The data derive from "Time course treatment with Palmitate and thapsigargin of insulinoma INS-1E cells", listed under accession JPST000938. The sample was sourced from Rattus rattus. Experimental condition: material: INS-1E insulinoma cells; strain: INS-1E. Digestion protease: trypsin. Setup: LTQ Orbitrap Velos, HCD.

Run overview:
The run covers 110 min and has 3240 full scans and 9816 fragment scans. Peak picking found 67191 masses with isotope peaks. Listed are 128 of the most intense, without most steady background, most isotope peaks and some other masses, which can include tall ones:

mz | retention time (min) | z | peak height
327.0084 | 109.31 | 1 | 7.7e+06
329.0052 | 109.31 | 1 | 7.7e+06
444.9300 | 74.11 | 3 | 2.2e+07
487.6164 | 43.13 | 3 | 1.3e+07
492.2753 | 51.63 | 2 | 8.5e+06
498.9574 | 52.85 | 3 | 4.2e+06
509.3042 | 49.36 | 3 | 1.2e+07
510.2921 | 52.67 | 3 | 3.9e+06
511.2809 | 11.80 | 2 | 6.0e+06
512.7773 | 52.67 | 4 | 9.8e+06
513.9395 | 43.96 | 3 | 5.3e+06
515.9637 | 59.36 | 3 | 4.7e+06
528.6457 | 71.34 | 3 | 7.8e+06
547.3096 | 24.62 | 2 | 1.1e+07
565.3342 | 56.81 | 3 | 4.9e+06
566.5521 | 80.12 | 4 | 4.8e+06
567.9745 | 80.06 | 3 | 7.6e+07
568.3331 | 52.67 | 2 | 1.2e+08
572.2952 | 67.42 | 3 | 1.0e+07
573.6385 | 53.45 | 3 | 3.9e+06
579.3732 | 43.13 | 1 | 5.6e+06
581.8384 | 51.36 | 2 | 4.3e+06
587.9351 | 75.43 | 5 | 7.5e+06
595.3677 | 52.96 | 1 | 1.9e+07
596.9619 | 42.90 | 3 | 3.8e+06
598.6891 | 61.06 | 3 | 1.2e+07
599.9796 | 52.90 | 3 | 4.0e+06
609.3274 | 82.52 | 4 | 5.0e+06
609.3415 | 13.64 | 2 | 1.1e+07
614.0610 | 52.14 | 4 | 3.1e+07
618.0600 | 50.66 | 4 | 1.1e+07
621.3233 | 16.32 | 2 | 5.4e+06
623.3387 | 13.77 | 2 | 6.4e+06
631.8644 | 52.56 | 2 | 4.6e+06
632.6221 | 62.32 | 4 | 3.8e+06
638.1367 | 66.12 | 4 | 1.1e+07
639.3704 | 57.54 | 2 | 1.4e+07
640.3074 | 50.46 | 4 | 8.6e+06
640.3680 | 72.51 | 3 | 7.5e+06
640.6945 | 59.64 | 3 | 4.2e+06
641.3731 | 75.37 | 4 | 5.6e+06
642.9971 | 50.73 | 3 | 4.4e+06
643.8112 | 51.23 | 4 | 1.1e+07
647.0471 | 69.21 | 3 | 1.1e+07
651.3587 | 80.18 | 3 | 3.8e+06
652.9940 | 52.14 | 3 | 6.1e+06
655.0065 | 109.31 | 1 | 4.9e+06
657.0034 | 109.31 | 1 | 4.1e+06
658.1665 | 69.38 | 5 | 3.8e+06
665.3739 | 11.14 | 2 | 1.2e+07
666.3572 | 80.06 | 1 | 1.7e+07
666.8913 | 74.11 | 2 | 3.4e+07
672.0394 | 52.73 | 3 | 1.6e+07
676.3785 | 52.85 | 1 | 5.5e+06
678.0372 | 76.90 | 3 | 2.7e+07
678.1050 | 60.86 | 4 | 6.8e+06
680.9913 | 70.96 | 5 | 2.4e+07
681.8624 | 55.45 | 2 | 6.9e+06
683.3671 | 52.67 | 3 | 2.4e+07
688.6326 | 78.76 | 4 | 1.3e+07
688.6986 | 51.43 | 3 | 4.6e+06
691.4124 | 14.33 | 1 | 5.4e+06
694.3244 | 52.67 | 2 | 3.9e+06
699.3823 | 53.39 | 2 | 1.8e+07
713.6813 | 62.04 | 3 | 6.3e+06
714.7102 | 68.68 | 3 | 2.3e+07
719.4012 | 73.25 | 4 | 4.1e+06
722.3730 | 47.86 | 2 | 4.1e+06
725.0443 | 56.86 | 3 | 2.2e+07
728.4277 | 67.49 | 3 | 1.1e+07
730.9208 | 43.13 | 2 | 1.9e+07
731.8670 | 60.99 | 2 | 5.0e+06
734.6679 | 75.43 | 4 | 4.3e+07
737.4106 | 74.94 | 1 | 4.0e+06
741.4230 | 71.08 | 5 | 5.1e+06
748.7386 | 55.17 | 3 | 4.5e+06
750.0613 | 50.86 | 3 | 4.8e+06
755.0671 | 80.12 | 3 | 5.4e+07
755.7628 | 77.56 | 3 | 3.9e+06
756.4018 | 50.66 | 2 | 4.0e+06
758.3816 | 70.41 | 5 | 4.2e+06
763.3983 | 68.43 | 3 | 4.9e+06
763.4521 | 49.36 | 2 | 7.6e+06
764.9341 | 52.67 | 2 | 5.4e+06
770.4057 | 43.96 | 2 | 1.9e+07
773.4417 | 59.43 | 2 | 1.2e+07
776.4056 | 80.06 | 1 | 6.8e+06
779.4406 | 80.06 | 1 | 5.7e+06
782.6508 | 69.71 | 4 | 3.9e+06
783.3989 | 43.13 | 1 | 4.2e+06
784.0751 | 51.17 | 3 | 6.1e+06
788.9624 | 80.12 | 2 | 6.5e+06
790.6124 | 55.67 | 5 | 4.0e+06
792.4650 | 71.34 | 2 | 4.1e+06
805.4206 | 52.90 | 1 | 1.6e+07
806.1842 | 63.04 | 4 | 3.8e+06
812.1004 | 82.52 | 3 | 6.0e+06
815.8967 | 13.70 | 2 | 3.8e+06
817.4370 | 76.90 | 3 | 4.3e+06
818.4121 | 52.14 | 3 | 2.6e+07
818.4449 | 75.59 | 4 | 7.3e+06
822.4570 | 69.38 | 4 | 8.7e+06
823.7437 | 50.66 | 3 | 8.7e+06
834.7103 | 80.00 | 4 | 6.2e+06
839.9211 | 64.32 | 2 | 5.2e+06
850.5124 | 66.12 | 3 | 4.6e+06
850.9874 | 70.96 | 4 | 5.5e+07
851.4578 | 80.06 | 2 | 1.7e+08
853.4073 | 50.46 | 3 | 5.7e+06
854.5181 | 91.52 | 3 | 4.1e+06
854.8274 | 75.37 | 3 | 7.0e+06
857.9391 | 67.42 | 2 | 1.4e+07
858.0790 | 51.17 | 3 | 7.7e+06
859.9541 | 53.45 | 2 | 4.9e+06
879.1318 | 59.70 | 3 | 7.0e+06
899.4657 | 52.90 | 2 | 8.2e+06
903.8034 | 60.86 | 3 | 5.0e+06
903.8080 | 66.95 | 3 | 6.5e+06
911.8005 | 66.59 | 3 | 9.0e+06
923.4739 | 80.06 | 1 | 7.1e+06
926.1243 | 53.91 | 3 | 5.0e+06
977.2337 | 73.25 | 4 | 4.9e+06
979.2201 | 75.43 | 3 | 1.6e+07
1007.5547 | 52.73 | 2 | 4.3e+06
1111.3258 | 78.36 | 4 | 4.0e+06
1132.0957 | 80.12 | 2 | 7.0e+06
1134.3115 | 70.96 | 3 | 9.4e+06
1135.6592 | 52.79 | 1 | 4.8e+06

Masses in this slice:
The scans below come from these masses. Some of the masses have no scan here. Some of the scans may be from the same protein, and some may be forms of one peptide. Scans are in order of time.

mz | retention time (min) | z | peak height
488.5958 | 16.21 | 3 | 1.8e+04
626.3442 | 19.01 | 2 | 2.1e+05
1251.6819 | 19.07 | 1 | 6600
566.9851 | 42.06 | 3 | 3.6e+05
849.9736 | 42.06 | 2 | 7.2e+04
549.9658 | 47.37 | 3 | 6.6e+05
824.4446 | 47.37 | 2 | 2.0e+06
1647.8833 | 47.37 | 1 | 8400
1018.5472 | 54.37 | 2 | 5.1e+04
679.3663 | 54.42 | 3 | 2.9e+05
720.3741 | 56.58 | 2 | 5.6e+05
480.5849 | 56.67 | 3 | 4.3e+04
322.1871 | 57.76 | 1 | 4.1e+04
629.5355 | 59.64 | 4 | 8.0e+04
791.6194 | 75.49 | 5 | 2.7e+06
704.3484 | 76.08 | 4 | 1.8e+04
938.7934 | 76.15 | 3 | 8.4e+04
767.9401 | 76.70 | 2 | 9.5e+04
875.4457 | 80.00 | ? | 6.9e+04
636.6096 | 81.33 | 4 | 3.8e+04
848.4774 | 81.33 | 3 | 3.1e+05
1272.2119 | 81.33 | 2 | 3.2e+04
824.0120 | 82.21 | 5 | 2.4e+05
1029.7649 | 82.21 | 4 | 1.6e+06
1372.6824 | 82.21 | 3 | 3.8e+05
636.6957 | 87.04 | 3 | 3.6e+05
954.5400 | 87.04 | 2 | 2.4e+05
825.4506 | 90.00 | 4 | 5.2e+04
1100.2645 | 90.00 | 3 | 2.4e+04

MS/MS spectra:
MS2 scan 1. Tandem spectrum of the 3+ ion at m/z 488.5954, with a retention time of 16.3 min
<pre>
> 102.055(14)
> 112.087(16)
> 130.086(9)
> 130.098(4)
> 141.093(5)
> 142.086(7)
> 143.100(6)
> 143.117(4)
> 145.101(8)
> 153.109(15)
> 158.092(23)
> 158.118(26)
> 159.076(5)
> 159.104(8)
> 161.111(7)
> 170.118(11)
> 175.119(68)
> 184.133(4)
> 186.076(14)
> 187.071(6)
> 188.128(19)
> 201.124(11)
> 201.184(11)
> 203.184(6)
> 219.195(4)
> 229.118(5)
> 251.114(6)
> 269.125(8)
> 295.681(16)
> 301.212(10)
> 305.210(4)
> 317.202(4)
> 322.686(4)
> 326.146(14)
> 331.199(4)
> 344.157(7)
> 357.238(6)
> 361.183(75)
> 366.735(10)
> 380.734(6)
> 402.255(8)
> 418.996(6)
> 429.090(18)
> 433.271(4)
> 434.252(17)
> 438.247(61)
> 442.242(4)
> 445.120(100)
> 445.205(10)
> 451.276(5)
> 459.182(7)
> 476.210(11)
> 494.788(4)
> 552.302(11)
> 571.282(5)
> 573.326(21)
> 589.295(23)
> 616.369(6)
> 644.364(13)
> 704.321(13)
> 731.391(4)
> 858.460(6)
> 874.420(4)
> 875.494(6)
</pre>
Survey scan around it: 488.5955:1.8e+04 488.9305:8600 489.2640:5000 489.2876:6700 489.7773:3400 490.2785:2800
Possible sequences:
1. (itraq8)-ERAVDIDGER (99%)
From: small monomeric GTPase (Rab33b, A6JV69, Rattus norvegicus)
Labelled peaks:
y1 +R	175.119
y3 +GE	361.183
y4 +D	476.210
y5 +I	589.295
y6 +D	704.321
y8 +AV	874.420
b1 +(itraq8)-E	434.252
b2(2+) +R	295.681
b3(2+) +A	331.199
b4(2+) +V	380.734
b5 +D	875.494
b5(2+)	438.247
b6(2+) +I	494.788
b7(2+) +D	552.302
y1-NH3	158.092
y3-NH3	344.157
y4-NH3	459.182
y5-H2O	571.282
b2-NH3	573.326
b3-NH3	644.364
b3-NH3(2+)	322.686
b5-NH3	858.460
internal GE-CO	159.076
internal GE	187.071
internal DI-CO	201.124
internal DI	229.118
internal RAVD	442.242
immonium E	102.055
immonium R-NH3	112.087
cleaved tag	305.210

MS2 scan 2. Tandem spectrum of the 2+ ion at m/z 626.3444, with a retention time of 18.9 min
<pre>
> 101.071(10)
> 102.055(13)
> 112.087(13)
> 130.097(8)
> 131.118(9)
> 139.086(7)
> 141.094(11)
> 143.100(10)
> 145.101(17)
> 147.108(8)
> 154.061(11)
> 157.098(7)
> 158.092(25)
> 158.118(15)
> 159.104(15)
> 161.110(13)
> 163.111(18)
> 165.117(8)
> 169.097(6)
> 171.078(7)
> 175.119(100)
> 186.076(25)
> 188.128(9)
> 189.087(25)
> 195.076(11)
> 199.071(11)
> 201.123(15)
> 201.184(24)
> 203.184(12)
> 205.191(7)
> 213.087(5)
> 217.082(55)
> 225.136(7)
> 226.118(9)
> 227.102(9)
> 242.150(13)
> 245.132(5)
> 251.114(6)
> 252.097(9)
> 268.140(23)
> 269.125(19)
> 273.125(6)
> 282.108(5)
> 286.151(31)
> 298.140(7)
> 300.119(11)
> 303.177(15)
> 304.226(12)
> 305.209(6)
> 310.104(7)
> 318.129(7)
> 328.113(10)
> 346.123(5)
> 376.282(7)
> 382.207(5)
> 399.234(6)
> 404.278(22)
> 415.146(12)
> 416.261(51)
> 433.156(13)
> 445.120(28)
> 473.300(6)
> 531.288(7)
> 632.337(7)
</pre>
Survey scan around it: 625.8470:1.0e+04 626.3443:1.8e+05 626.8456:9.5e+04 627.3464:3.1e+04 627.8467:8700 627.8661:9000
Possible sequences:
1. (itraq8)-VSETDIQR (99%)
From: Neuroendocrine protein 7B2 (Scg5, P27682, Rattus norvegicus)
Labelled peaks:
y1 +R	175.119
y2 +Q	303.177
y3 +I	416.261
y4 +D	531.288
y5 +T	632.337
b1 +(itraq8)-V	404.278
y1-NH3	158.092
y2-NH3	286.151
y3-NH3	399.234
b2-H2O	473.300
a1	376.282
internal SET-H2O	300.119
internal SET	318.129
internal ETD-H2O	328.113
internal ETD	346.123
internal SETD	433.156
immonium Q	101.071
immonium E	102.055
immonium R-NH3	112.087
cleaved tag	305.209

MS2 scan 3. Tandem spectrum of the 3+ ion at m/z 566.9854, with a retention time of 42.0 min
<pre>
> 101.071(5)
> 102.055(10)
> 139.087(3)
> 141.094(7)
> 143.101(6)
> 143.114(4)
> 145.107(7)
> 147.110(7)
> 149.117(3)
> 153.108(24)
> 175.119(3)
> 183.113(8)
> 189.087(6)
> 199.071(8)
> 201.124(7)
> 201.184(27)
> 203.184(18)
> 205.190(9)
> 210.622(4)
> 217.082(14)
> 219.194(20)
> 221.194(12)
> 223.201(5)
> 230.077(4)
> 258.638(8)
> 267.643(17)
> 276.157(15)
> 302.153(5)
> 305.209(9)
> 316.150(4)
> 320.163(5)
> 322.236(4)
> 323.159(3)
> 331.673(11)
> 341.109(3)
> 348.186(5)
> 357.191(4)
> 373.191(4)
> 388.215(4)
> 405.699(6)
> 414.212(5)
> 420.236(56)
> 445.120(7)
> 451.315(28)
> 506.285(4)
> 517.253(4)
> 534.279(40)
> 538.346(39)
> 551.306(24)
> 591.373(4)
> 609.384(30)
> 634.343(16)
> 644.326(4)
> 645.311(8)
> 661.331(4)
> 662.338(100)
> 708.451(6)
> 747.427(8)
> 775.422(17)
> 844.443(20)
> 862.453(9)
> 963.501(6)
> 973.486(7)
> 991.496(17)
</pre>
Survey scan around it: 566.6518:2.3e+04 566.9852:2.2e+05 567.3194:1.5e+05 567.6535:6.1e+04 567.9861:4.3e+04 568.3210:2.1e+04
Possible sequences:
1. (itraq8)-DNQLSEVASK(itraq8) (99%)
From: Nucleolar and coiled-body phosphoprotein 1 (Nolc1, P41777, Rattus norvegicus)
Labelled peaks:
y1 +K(itraq8)	451.315
y2 +S	538.346
y3 +A	609.384
y4 +V	708.451
b1 +(itraq8)-D	420.236
b2 +N	534.279
b3 +Q	662.338
b4 +L	775.422
b5 +S	862.453
b6 +E	991.496
y3-H2O	591.373
b2-NH3	517.253
b3-H2O	644.326
b3-NH3	645.311
b5-H2O	844.443
b6-H2O	973.486
a2	506.285
a3	634.343
a4	747.427
a6	963.501
internal LS-H2O	183.113
internal SE-CO	189.087
internal SE-H2O	199.071
internal LS	201.124
internal SE	217.082
internal SEV	316.150
immonium Q	101.071
immonium E	102.055
cleaved tag	305.209

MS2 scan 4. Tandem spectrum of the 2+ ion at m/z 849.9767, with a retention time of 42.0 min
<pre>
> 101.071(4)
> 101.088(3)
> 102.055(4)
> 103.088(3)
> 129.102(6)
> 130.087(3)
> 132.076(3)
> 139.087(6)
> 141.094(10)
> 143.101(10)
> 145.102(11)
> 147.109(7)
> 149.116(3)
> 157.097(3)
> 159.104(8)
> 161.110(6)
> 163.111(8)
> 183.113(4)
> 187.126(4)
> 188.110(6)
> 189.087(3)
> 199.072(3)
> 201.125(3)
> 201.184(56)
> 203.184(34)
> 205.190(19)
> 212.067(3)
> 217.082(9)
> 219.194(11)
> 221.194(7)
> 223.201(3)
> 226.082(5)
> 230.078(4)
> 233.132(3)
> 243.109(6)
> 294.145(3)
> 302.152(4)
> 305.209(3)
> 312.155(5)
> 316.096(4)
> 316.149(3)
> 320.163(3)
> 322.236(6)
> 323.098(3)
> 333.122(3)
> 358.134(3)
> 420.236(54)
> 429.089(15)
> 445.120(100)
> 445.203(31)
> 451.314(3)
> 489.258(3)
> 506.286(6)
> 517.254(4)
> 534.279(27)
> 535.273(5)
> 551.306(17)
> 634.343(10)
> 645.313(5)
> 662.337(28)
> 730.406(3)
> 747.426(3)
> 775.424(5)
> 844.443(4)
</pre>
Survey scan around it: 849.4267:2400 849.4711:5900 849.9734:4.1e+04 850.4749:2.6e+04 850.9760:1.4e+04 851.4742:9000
The same neutral mass as scan 3, at another charge and at about the same time. Recurring here: scan 3's b1, b2, b3, b4 and y1.
Possible sequences:
1. (itraq8)-DNQLSEVASK(itraq8) (99%)
From: Nucleolar and coiled-body phosphoprotein 1 (Nolc1, P41777, Rattus norvegicus)
Labelled peaks:
y1 +K(itraq8)	451.314
b1 +(itraq8)-D	420.236
b2 +N	534.279
b3 +Q	662.337
b4 +L	775.424
b2-NH3	517.254
b3-NH3	645.313
b5-H2O	844.443
a2	506.286
a3	634.343
a4	747.426
internal SEV	316.149
immonium Q	101.071
immonium E	102.055
cleaved tag	305.209
b2 iso1	535.273

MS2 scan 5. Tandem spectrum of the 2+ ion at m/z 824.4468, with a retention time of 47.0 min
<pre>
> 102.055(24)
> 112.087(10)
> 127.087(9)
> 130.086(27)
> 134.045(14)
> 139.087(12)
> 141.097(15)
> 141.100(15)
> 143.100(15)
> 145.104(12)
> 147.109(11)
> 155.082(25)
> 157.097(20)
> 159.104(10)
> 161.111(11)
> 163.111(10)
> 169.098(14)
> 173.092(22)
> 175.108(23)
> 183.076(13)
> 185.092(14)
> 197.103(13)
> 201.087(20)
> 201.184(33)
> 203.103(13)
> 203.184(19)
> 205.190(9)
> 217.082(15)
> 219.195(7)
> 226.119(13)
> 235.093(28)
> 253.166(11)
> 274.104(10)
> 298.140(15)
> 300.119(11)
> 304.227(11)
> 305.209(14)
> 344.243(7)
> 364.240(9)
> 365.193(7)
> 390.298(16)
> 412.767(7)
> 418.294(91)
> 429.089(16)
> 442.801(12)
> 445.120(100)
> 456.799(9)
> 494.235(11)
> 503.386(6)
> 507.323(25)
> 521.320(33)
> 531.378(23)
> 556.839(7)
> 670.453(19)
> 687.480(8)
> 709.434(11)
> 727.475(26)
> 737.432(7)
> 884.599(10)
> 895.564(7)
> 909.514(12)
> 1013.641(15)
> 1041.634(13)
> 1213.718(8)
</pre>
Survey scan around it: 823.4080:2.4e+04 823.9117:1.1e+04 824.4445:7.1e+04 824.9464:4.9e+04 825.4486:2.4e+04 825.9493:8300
Possible sequences:
1. (itraq8)-LIRGPAEAEATTD (99%)
From: Twinfilin-1 (Twf1, Q5RJR2, Rattus norvegicus)
Labelled peaks:
y1 +D	134.045
y2 +T	235.093
b1 +(itraq8)-L	418.294
b2 +I	531.378
b3 +R	687.480
b6(2+) +GPA	456.799
b7 +E	1041.634
b7(2+)	521.320
b8(2+) +A	556.839
y2-H2O	217.082
b3-NH3	670.453
b4-NH3	727.475
b6-NH3	895.564
a1	390.298
a2	503.386
a7	1013.641
internal GPA	226.119
internal PAE	298.140
immonium E	102.055
immonium R-NH3	112.087
cleaved tag	305.209

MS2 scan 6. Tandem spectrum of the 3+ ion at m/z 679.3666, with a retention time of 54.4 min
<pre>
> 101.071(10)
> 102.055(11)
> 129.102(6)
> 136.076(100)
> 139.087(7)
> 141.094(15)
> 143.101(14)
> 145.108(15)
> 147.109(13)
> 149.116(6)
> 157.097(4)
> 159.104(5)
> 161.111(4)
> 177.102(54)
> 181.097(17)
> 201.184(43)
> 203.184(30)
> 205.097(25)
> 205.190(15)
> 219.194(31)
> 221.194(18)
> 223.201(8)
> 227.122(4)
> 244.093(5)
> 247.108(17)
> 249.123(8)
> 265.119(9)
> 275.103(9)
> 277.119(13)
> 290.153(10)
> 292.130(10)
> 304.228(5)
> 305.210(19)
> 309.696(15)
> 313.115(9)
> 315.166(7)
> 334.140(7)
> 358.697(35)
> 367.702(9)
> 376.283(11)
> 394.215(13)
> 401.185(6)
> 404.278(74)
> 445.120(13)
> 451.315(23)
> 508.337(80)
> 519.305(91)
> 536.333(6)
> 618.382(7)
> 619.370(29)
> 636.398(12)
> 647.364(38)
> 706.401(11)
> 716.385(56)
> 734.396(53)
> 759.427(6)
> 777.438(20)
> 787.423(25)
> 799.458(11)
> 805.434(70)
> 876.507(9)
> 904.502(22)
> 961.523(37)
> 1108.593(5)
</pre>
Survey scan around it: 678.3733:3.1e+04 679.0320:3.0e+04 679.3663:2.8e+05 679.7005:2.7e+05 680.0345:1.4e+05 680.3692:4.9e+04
Possible sequences:
1. (itraq8)-VDQSAVGFEYQGK(itraq8) (99%)
From: Src substrate cortactin (Cttn, Q66HL2, Rattus norvegicus)
Labelled peaks:
y1 +K(itraq8)	451.315
y2 +G	508.337
y3 +Q	636.398
y4 +Y	799.458
b1 +(itraq8)-V	404.278
b2 +D	519.305
b3 +Q	647.364
b4 +S	734.396
b5 +A	805.434
b6 +V	904.502
b7 +G	961.523
b8 +F	1108.593
y3-H2O	618.382
b4-H2O	716.385
b5-H2O	787.423
a1	376.283
a3	619.370
a4	706.401
a5	777.438
a6	876.507
internal VG-CO	129.102
internal VG	157.097
internal GF-CO	177.102
internal GF	205.097
internal DQ	244.093
internal FE-CO	249.123
internal FE	277.119
internal YQ	292.130
internal SAVG	315.166
internal GFE	334.140
immonium Q	101.071
immonium E	102.055
immonium Y	136.076
cleaved tag	305.210

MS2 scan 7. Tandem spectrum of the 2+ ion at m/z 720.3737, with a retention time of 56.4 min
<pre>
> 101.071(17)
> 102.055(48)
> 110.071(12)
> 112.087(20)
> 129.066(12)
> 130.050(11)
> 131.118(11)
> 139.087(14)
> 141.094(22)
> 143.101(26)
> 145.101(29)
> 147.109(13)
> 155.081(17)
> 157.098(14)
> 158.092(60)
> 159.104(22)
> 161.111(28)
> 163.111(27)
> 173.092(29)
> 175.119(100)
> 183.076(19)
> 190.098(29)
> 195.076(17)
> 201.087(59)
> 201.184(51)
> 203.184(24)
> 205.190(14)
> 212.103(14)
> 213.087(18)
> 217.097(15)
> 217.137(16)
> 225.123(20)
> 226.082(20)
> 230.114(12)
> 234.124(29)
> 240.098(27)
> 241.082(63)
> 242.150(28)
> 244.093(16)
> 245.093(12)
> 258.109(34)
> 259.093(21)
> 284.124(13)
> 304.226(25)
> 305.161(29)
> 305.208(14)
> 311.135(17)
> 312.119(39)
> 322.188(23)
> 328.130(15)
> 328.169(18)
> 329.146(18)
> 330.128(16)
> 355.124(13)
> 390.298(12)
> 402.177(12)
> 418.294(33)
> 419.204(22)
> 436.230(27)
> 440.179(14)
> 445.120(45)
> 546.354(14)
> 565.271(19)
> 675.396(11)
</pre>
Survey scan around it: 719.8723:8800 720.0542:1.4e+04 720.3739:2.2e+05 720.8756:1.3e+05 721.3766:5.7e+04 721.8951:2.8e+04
Possible sequences:
1. (itraq8)-IQEAEENFR (99%)
From: Similar to RIKEN cDNA 4922503N01 (Predicted), isoform CRA_a (Ttc39a, A6JYY5, Rattus norvegicus)
Labelled peaks:
y1 +R	175.119
y2 +F	322.188
y3 +N	436.230
y4 +E	565.271
b1 +(itraq8)-I	418.294
b2 +Q	546.354
b3 +E	675.396
y1-NH3	158.092
y2-NH3	305.161
y3-NH3	419.204
a1	390.298
internal QEA-H2O	311.135
internal EAE-H2O	312.119
internal QEA	329.146
internal EAE	330.128
immonium Q	101.071
immonium E	102.055
immonium R-NH3	112.087
cleaved tag	305.208

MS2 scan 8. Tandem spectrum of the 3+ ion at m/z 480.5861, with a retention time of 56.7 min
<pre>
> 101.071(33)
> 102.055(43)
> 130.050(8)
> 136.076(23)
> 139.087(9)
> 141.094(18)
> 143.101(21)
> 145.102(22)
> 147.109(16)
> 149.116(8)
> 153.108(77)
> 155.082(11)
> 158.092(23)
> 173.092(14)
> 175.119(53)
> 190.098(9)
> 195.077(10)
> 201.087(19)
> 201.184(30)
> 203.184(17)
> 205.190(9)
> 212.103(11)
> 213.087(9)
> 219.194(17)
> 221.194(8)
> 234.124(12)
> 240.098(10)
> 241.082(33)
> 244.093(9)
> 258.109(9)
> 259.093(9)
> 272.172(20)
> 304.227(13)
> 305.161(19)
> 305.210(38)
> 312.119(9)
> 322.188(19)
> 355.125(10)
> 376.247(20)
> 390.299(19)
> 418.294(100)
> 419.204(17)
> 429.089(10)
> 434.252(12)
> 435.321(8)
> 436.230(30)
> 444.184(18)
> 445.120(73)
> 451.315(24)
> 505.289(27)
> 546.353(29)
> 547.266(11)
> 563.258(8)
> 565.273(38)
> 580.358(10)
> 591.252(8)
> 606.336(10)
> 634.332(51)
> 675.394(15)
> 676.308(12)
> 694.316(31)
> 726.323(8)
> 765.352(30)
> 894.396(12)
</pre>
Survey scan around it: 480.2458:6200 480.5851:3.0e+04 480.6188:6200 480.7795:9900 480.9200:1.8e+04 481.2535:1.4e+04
The same neutral mass as scan 7, at another charge and at about the same time. Shared peaks include that scan's b1, b2, b3, y1, y2, y3 and y4.
Possible sequences:
1. (itraq8)-IQEAEENFR (99%)
From: Similar to RIKEN cDNA 4922503N01 (Predicted), isoform CRA_a (Ttc39a, A6JYY5, Rattus norvegicus)
Labelled peaks:
y1 +R	175.119
y2 +F	322.188
y3 +N	436.230
y4 +E	565.273
y5 +E	694.316
y6 +A	765.352
y7 +E	894.396
b1 +(itraq8)-I	418.294
b2 +Q	546.353
b3 +E	675.394
y1-NH3	158.092
y2-NH3	305.161
y3-NH3	419.204
y4-H2O	547.266
y5-H2O	676.308
a1	390.299
immonium Q	101.071
immonium E	102.055
cleaved tag	305.210

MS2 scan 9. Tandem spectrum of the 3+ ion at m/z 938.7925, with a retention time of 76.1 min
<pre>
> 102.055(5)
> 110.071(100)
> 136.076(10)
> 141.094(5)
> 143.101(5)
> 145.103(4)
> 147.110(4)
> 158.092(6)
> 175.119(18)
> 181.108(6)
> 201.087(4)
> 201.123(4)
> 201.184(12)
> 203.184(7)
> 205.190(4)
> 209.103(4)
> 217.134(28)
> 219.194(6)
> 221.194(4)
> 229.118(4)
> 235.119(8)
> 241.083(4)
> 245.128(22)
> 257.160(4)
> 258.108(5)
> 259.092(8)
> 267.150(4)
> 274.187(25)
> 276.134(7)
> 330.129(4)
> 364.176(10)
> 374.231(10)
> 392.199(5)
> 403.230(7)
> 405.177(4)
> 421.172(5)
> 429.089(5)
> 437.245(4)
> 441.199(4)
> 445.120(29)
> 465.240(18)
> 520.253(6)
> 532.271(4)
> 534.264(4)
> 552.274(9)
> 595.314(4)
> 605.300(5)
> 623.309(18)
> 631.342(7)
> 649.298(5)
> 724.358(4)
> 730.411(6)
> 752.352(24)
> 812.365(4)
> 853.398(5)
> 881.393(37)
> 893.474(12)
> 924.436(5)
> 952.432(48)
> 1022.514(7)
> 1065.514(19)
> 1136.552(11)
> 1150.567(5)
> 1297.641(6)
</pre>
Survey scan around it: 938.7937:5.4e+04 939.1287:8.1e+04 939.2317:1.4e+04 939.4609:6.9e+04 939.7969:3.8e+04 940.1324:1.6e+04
Possible sequences:
1. (itraq8)-C(cam)SAEEALAHPFFQEYVVEEVR (99%)
From: Phosphorylase b kinase gamma catalytic chain, skeletal muscle/heart isoform (Phkg1, P13286, Rattus norvegicus)
Labelled peaks:
y1 +R	175.119
y2 +V	274.187
y3 +E	403.230
y4 +E	532.271
y5 +V	631.342
y6 +V	730.411
y7 +Y	893.474
y8 +E	1022.514
y9 +Q	1150.567
y10 +F	1297.641
b1 +(itraq8)-C(cam)	465.240
b2 +S	552.274
b3 +A	623.309
b4 +E	752.352
b5 +E	881.393
b6 +A	952.432
b7 +L	1065.514
b8 +A	1136.552
y1-NH3	158.092
y2-NH3	257.160
b2-H2O	534.264
b3-H2O	605.300
a1	437.245
a3	595.314
a4	724.358
a5	853.398
a6	924.436
internal AH-CO	181.108
internal AE	201.087
internal VE-CO	201.123
internal AH	209.103
internal PF-CO	217.134
internal VE	229.118
internal HP	235.119
internal EE-H2O	241.083
internal PF	245.128
internal QE	258.108
internal EE	259.092
internal FQ	276.134
internal AEE	330.129
internal PFF	392.199
internal FQE	405.177
internal QEY	421.172
internal PFFQ	520.253
internal PFFQE	649.298
internal PFFQEY	812.365
immonium E	102.055
immonium H	110.071
immonium Y	136.076

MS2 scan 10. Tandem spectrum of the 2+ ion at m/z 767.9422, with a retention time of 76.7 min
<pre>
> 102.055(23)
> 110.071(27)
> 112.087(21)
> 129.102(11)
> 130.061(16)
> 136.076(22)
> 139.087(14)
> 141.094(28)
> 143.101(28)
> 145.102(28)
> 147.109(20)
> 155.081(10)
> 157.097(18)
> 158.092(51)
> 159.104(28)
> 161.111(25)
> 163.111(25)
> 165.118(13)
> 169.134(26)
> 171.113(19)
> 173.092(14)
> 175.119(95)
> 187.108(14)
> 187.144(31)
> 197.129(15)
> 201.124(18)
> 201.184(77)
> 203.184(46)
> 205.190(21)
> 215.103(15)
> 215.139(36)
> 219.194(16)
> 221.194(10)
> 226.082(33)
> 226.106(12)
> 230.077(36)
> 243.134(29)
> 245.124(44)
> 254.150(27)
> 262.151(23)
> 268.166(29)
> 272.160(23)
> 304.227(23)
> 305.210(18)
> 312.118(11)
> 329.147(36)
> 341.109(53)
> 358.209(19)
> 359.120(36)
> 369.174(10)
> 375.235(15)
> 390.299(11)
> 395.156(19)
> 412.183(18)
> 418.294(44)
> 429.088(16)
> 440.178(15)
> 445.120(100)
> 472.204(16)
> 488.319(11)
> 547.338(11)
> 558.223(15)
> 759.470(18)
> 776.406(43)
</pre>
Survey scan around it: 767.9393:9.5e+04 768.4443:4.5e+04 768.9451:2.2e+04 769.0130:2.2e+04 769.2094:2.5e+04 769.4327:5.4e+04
Possible sequences:
1. (itraq8)-IENDVATILSR (99%)
From: Actin-binding protein WASF1 (Wasf1, Q5BJU7, Rattus norvegicus)
Labelled peaks:
y1 +R	175.119
y2 +S	262.151
y3 +L	375.235
y4 +I	488.319
y7 +VAT	759.470
b1 +(itraq8)-I	418.294
b2 +E	547.338
b4 +ND	776.406
y1-NH3	158.092
y2-NH3	245.124
y3-NH3	358.209
a1	390.299
internal VAT-H2O	254.150
internal VAT	272.160
internal NDV	329.147
internal END-H2O	341.109
internal END	359.120
immonium E	102.055
immonium R-NH3	112.087
cleaved tag	305.210

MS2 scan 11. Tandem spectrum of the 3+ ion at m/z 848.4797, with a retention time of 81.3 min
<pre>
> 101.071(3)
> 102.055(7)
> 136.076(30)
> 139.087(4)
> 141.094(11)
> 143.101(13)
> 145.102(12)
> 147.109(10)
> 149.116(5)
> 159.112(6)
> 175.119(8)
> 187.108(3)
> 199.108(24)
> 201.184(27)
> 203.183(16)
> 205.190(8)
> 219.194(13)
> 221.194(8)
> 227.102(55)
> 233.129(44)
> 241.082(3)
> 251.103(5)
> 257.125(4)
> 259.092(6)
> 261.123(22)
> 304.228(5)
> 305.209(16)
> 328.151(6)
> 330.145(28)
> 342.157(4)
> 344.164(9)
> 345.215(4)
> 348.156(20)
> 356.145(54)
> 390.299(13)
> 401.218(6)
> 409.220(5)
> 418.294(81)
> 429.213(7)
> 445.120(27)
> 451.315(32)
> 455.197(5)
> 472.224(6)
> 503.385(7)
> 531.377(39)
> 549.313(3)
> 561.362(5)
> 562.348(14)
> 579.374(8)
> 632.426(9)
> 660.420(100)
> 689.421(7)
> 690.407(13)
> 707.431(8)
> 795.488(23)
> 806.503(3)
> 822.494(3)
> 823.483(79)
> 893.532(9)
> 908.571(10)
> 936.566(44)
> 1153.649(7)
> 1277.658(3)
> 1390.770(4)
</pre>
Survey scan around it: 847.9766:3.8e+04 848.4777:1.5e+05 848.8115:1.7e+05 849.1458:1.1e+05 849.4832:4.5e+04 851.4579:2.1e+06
Possible sequences:
1. (itraq8)-LLEYLPEEVPYSVQQK(itraq8) (99%)
From: GTPase Era, mitochondrial (Eral1, Q5EBA0, Rattus norvegicus)
Labelled peaks:
y1 +K(itraq8)	451.315
y2 +Q	579.374
y3 +Q	707.431
y4 +V	806.503
y5 +S	893.532
y7 +PY	1153.649
b1 +(itraq8)-L	418.294
b2 +L	531.377
b3 +E	660.420
b4 +Y	823.483
b5 +L	936.566
b9	1390.770
y2-H2O	561.362
y2-NH3	562.348
y3-H2O	689.421
y3-NH3	690.407
a1	390.299
a2	503.385
a3	632.426
a4	795.488
a5	908.571
internal SV-CO	159.112
internal SV	187.108
internal PE-CO	199.108
internal PE	227.102
internal PY-CO	233.129
internal EE-H2O	241.082
internal YS	251.103
internal QQ	257.125
internal EE	259.092
internal PY	261.123
internal PYS-H2O	330.145
internal PYS	348.156
internal PEE	356.145
immonium Q	101.071
immonium E	102.055
immonium Y	136.076
cleaved tag	305.209

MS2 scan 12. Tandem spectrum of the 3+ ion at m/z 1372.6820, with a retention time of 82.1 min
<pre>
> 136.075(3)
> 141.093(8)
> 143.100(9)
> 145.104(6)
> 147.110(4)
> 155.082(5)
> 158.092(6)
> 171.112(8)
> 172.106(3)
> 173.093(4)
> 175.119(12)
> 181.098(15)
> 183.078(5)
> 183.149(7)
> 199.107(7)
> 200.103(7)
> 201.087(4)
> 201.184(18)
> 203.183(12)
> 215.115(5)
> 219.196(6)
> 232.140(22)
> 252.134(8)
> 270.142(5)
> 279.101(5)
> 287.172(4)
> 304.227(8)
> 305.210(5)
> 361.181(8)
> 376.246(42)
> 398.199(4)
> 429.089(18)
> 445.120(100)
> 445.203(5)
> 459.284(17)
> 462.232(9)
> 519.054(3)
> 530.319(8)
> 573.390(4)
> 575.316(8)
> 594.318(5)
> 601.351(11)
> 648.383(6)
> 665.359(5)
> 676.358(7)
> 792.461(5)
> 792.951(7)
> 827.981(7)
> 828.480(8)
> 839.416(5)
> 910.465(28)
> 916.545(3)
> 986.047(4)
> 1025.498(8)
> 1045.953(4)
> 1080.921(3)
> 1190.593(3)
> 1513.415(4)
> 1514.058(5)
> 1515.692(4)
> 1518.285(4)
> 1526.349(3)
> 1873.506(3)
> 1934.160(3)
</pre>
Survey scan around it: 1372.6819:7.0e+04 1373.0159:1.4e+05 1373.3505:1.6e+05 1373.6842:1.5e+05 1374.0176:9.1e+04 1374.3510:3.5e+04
Possible sequences:
1. (itraq8)-AM(ox)AAINERPIIFALSNPTAQAEC(cam)TAEDAYTLTEGR (90%)
From: Malic enzyme (Me2, A0A0G2K502, Rattus norvegicus)
Labelled peaks:
y1 +R	175.119
y2 +G	232.140
y3 +E	361.181
y3(2+)	181.098
y4 +T	462.232
y5 +L	575.316
y6 +T	676.358
y7 +Y	839.416
y8 +A	910.465
y9 +D	1025.498
b1 +(itraq8)-A	376.246
b3 +M(ox)A	594.318
b4 +A	665.359
b14(2+)	916.545
y1-NH3	158.092
y2-NH3	215.115
y4-NH3	445.203
b2-CH4SO	459.284
b3-CH4SO	530.319
b6-CH4SO	828.480
internal PTA-H2O	252.134
internal PTA	270.142
internal PTAQ	398.199
immonium Y	136.075
cleaved tag	305.210

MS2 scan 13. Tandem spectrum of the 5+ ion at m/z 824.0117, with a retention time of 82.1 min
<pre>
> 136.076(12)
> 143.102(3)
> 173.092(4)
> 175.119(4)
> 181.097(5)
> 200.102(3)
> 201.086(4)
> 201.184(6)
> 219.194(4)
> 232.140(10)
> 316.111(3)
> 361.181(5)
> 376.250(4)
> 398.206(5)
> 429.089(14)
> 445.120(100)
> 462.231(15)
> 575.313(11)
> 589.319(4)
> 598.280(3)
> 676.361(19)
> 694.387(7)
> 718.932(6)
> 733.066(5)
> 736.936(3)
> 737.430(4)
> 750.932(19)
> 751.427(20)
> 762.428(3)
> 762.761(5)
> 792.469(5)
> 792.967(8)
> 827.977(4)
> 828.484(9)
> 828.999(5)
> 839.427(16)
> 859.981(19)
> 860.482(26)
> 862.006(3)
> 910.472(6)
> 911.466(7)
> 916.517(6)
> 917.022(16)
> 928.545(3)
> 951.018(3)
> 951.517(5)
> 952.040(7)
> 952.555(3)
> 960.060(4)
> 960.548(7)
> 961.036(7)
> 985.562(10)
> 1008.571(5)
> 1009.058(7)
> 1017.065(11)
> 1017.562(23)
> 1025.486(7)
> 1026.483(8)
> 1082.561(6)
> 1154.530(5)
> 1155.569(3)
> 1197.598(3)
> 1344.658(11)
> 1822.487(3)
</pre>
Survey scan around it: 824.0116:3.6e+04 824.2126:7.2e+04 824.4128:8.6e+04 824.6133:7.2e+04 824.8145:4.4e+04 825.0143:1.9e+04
Same neutral mass as scan 12, at another charge and at about the same time. The peaks in common include scan 12's y3, y3(2+), y4, y5, y6, y7, y8 and y9.
Possible sequences:
1. (itraq8)-AM(ox)AAINERPIIFALSNPTAQAEC(cam)TAEDAYTLTEGR (99%)
From: Malic enzyme (Me2, A0A0G2K502, Rattus norvegicus)
Labelled peaks:
y1 +R	175.119
y2 +G	232.140
y3 +E	361.181
y3(2+)	181.097
y4 +T	462.231
y5 +L	575.313
y6 +T	676.361
y7 +Y	839.427
y8 +A	910.472
y9 +D	1025.486
y10 +E	1154.530
b1 +(itraq8)-A	376.250
b8(2+)	589.319
b10(2+) +PI	694.387
b11(2+) +I	750.932
b13(2+) +FA	859.981
b14(2+) +L	916.517
b16(2+) +SN	1017.065
b6-CH4SO	828.484
b15-NH3(2+)	951.517
internal AED	316.111
internal PTAQ	398.206
internal PTAQAE	598.280
immonium Y	136.076
b11(2+) iso1	751.427
b13(2+) iso1	860.482
y8 iso1	911.466
b16(2+) iso1	1017.562
y9 iso1	1026.483

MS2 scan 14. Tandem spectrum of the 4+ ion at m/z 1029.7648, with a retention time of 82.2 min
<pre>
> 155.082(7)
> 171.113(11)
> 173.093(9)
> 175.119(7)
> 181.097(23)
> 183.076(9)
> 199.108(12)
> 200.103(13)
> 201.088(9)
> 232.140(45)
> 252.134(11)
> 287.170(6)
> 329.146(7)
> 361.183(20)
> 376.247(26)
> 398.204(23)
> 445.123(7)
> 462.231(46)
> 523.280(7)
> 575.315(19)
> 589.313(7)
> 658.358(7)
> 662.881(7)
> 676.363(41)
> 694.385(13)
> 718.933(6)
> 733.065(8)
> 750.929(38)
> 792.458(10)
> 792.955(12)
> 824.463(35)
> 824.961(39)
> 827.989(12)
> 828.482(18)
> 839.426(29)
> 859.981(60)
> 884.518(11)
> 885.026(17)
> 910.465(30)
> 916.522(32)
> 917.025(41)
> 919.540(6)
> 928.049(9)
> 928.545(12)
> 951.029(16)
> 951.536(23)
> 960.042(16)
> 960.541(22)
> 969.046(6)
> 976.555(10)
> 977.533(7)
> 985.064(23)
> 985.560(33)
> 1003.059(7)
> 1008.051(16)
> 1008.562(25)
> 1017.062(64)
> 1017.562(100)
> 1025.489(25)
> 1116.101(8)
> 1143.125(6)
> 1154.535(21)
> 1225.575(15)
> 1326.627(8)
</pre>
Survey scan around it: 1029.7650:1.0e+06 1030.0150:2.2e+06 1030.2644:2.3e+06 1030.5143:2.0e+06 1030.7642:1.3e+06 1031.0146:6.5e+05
Same neutral mass as scan 12, in a different charge state and at about the same time. Recurring here: scan 12's y3, y3(2+), y4, y5, y6, y7, y8 and y9.
Possible sequences:
1. (itraq8)-AM(ox)AAINERPIIFALSNPTAQAEC(cam)TAEDAYTLTEGR (99%)
From: Malic enzyme (Me2, A0A0G2K502, Rattus norvegicus)
Labelled peaks:
y1 +R	175.119
y2 +G	232.140
y3 +E	361.183
y3(2+)	181.097
y4 +T	462.231
y5 +L	575.315
y6 +T	676.363
y7 +Y	839.426
y8 +A	910.465
y9 +D	1025.489
y10 +E	1154.535
y11 +A	1225.575
y12 +T	1326.627
b1 +(itraq8)-A	376.247
b2 +M(ox)	523.280
b8(2+)	589.313
b10(2+) +PI	694.385
b11(2+) +I	750.929
b12(2+) +F	824.463
b13(2+) +A	859.981
b14(2+) +L	916.522
b15(2+) +S	960.042
b16(2+) +N	1017.062
b18(2+) +PT	1116.101
y6-H2O	658.358
b6-CH4SO	828.482
b15-H2O(2+)	951.029
b15-NH3(2+)	951.536
b16-H2O(2+)	1008.051
b19-NH3(2+)	1143.125
internal TA-H2O	155.082
internal PT-CO	171.113
internal TA	173.093
internal AE-H2O	183.076
internal PT	199.108
internal AQ	200.103
internal AE	201.088
internal QAE	329.146
internal PTAQ	398.204
b12(2+) iso1	824.961
b14(2+) iso1	917.025
b15(2+) iso1	960.541
b16-H2O(2+) iso1	1008.562
b16(2+) iso1	1017.562

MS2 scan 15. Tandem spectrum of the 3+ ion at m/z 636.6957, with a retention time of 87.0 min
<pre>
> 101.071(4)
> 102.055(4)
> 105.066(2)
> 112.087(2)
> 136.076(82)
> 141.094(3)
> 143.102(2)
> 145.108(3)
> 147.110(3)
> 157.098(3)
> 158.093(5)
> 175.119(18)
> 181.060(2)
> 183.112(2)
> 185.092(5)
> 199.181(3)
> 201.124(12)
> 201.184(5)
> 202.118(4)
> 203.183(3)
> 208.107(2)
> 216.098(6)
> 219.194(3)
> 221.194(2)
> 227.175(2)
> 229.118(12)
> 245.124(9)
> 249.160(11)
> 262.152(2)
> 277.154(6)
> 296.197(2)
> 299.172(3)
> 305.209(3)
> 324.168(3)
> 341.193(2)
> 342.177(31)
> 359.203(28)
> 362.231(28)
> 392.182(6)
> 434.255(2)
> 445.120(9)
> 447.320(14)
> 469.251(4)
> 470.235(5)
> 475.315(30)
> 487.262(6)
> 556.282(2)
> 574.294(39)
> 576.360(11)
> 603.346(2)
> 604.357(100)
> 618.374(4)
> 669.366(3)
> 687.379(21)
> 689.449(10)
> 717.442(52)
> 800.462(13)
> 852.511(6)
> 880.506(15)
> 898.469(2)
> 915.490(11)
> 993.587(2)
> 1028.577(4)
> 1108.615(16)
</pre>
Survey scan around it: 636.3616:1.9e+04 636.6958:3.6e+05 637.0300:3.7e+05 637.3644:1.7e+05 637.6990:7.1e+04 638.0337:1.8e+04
Possible sequences:
1. (itraq8)-GLELYLDLLSQPSR (99%)
From: Glutathione S-transferase theta-2 (Gstt2, P30713, Rattus norvegicus)
Labelled peaks:
y1 +R	175.119
y2 +S	262.152
y3 +P	359.203
y4 +Q	487.262
y5 +S	574.294
y6 +L	687.379
y7 +L	800.462
y8 +D	915.490
y9 +L	1028.577
b1 +(itraq8)-G	362.231
b2 +L	475.315
b3 +E	604.357
b4 +L	717.442
b5 +Y	880.506
b6 +L	993.587
b7 +D	1108.615
y1-NH3	158.093
y2-NH3	245.124
y3-H2O	341.193
y3-NH3	342.177
y4-H2O	469.251
y4-NH3	470.235
y5-H2O	556.282
y6-H2O	669.366
y8-NH3	898.469
a2	447.320
a3	576.360
a4	689.449
a5	852.511
internal PS-CO	157.098
internal LS-H2O	183.112
internal PS	185.092
internal LL-CO	199.181
internal LS	201.124
internal SQ	216.098
internal LL	227.175
internal LD	229.118
internal LY-CO	249.160
internal LY	277.154
internal YLD	392.182
immonium Q	101.071
immonium E	102.055
immonium R-NH3	112.087
immonium Y	136.076
cleaved tag	305.209

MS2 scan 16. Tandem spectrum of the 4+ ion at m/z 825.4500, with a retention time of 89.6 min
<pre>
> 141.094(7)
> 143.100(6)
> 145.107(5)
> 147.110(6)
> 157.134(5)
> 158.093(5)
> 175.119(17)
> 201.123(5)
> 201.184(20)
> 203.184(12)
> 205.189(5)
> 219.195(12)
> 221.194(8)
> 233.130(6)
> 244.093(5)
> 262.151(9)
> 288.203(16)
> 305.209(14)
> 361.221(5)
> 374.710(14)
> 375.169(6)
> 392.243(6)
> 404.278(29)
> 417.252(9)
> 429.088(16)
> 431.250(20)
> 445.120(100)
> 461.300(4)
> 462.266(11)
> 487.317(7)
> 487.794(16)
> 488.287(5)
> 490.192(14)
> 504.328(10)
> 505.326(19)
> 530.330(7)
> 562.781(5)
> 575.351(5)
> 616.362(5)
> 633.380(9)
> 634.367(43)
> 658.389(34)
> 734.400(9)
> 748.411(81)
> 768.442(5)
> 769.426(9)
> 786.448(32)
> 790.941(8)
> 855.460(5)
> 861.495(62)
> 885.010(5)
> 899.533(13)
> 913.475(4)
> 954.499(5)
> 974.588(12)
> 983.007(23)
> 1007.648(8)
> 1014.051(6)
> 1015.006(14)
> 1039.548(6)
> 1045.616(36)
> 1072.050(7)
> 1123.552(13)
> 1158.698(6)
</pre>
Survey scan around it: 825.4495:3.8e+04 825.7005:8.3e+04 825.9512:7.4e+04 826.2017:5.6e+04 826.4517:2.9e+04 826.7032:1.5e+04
Possible sequences:
1. (itraq8)-VTEPYNDLVK(itraq8)EELNM(ox)IQGALELR (99%)
From: Metal transporter CNNM4 (Cnnm4, P0C588, Rattus norvegicus)
Labelled peaks:
y1 +R	175.119
y2 +L	288.203
y3 +E	417.252
y4 +L	530.330
y6 +GA	658.389
y7 +Q	786.448
y8 +I	899.533
b1 +(itraq8)-V	404.278
b2 +T	505.326
b3 +E	634.367
b7	1123.552
y1-NH3	158.093
y7-H2O	768.442
y7-NH3	769.426
b2-H2O	487.317
b3-H2O	616.362
internal PYN	375.169
internal PYND	490.192
cleaved tag	305.209

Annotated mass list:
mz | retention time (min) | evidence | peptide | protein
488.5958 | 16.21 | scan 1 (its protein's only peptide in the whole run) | (itraq8)-ERAVDIDGER | Rab33b (rests on one peptide)
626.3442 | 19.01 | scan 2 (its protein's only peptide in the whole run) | (itraq8)-VSETDIQR | Scg5 (rests on one peptide)
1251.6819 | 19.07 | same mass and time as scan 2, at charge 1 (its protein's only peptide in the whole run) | (itraq8)-VSETDIQR | Scg5 (rests on one peptide)
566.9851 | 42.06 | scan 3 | (itraq8)-DNQLSEVASK(itraq8) | Nolc1
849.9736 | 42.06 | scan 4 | (itraq8)-DNQLSEVASK(itraq8) | Nolc1
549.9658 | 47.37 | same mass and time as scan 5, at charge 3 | (itraq8)-LIRGPAEAEATTD | Twf1
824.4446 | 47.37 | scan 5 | (itraq8)-LIRGPAEAEATTD | Twf1
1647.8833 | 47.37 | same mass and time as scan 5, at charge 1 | (itraq8)-LIRGPAEAEATTD | Twf1
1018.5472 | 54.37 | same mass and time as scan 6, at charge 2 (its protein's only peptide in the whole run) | (itraq8)-VDQSAVGFEYQGK(itraq8) | Cttn (rests on one peptide)
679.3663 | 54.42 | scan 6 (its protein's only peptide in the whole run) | (itraq8)-VDQSAVGFEYQGK(itraq8) | Cttn (rests on one peptide)
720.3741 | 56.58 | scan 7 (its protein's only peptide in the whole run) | (itraq8)-IQEAEENFR | Ttc39a (rests on one peptide)
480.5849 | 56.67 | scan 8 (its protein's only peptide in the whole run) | (itraq8)-IQEAEENFR | Ttc39a (rests on one peptide)
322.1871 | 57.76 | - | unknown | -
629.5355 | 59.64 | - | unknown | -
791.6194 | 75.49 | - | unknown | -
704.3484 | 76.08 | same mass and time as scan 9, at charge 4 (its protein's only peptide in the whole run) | (itraq8)-C(cam)SAEEALAHPFFQEYVVEEVR | Phkg1 (rests on one peptide)
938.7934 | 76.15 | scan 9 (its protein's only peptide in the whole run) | (itraq8)-C(cam)SAEEALAHPFFQEYVVEEVR | Phkg1 (rests on one peptide)
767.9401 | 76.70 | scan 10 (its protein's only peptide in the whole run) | (itraq8)-IENDVATILSR | Wasf1 (rests on one peptide)
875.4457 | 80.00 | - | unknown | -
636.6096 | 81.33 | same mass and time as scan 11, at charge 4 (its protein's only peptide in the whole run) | (itraq8)-LLEYLPEEVPYSVQQK(itraq8) | Eral1 (rests on one peptide)
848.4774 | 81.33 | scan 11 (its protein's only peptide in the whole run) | (itraq8)-LLEYLPEEVPYSVQQK(itraq8) | Eral1 (rests on one peptide)
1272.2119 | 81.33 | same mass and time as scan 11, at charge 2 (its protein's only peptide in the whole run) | (itraq8)-LLEYLPEEVPYSVQQK(itraq8) | Eral1 (rests on one peptide)
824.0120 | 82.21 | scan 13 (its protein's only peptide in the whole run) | (itraq8)-AM(ox)AAINERPIIFALSNPTAQAEC(cam)TAEDAYTLTEGR | Me2 (rests on one peptide)
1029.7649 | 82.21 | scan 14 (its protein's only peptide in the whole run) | (itraq8)-AM(ox)AAINERPIIFALSNPTAQAEC(cam)TAEDAYTLTEGR | Me2 (rests on one peptide)
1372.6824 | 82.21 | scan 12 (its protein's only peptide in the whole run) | (itraq8)-AM(ox)AAINERPIIFALSNPTAQAEC(cam)TAEDAYTLTEGR | Me2 (rests on one peptide)
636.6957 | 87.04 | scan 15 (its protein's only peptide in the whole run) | (itraq8)-GLELYLDLLSQPSR | Gstt2 (rests on one peptide)
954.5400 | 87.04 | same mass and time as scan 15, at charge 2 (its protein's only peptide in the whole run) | (itraq8)-GLELYLDLLSQPSR | Gstt2 (rests on one peptide)
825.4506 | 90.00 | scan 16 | (itraq8)-VTEPYNDLVK(itraq8)EELNM(ox)IQGALELR | Cnnm4
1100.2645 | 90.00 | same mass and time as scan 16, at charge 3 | (itraq8)-VTEPYNDLVK(itraq8)EELNM(ox)IQGALELR | Cnnm4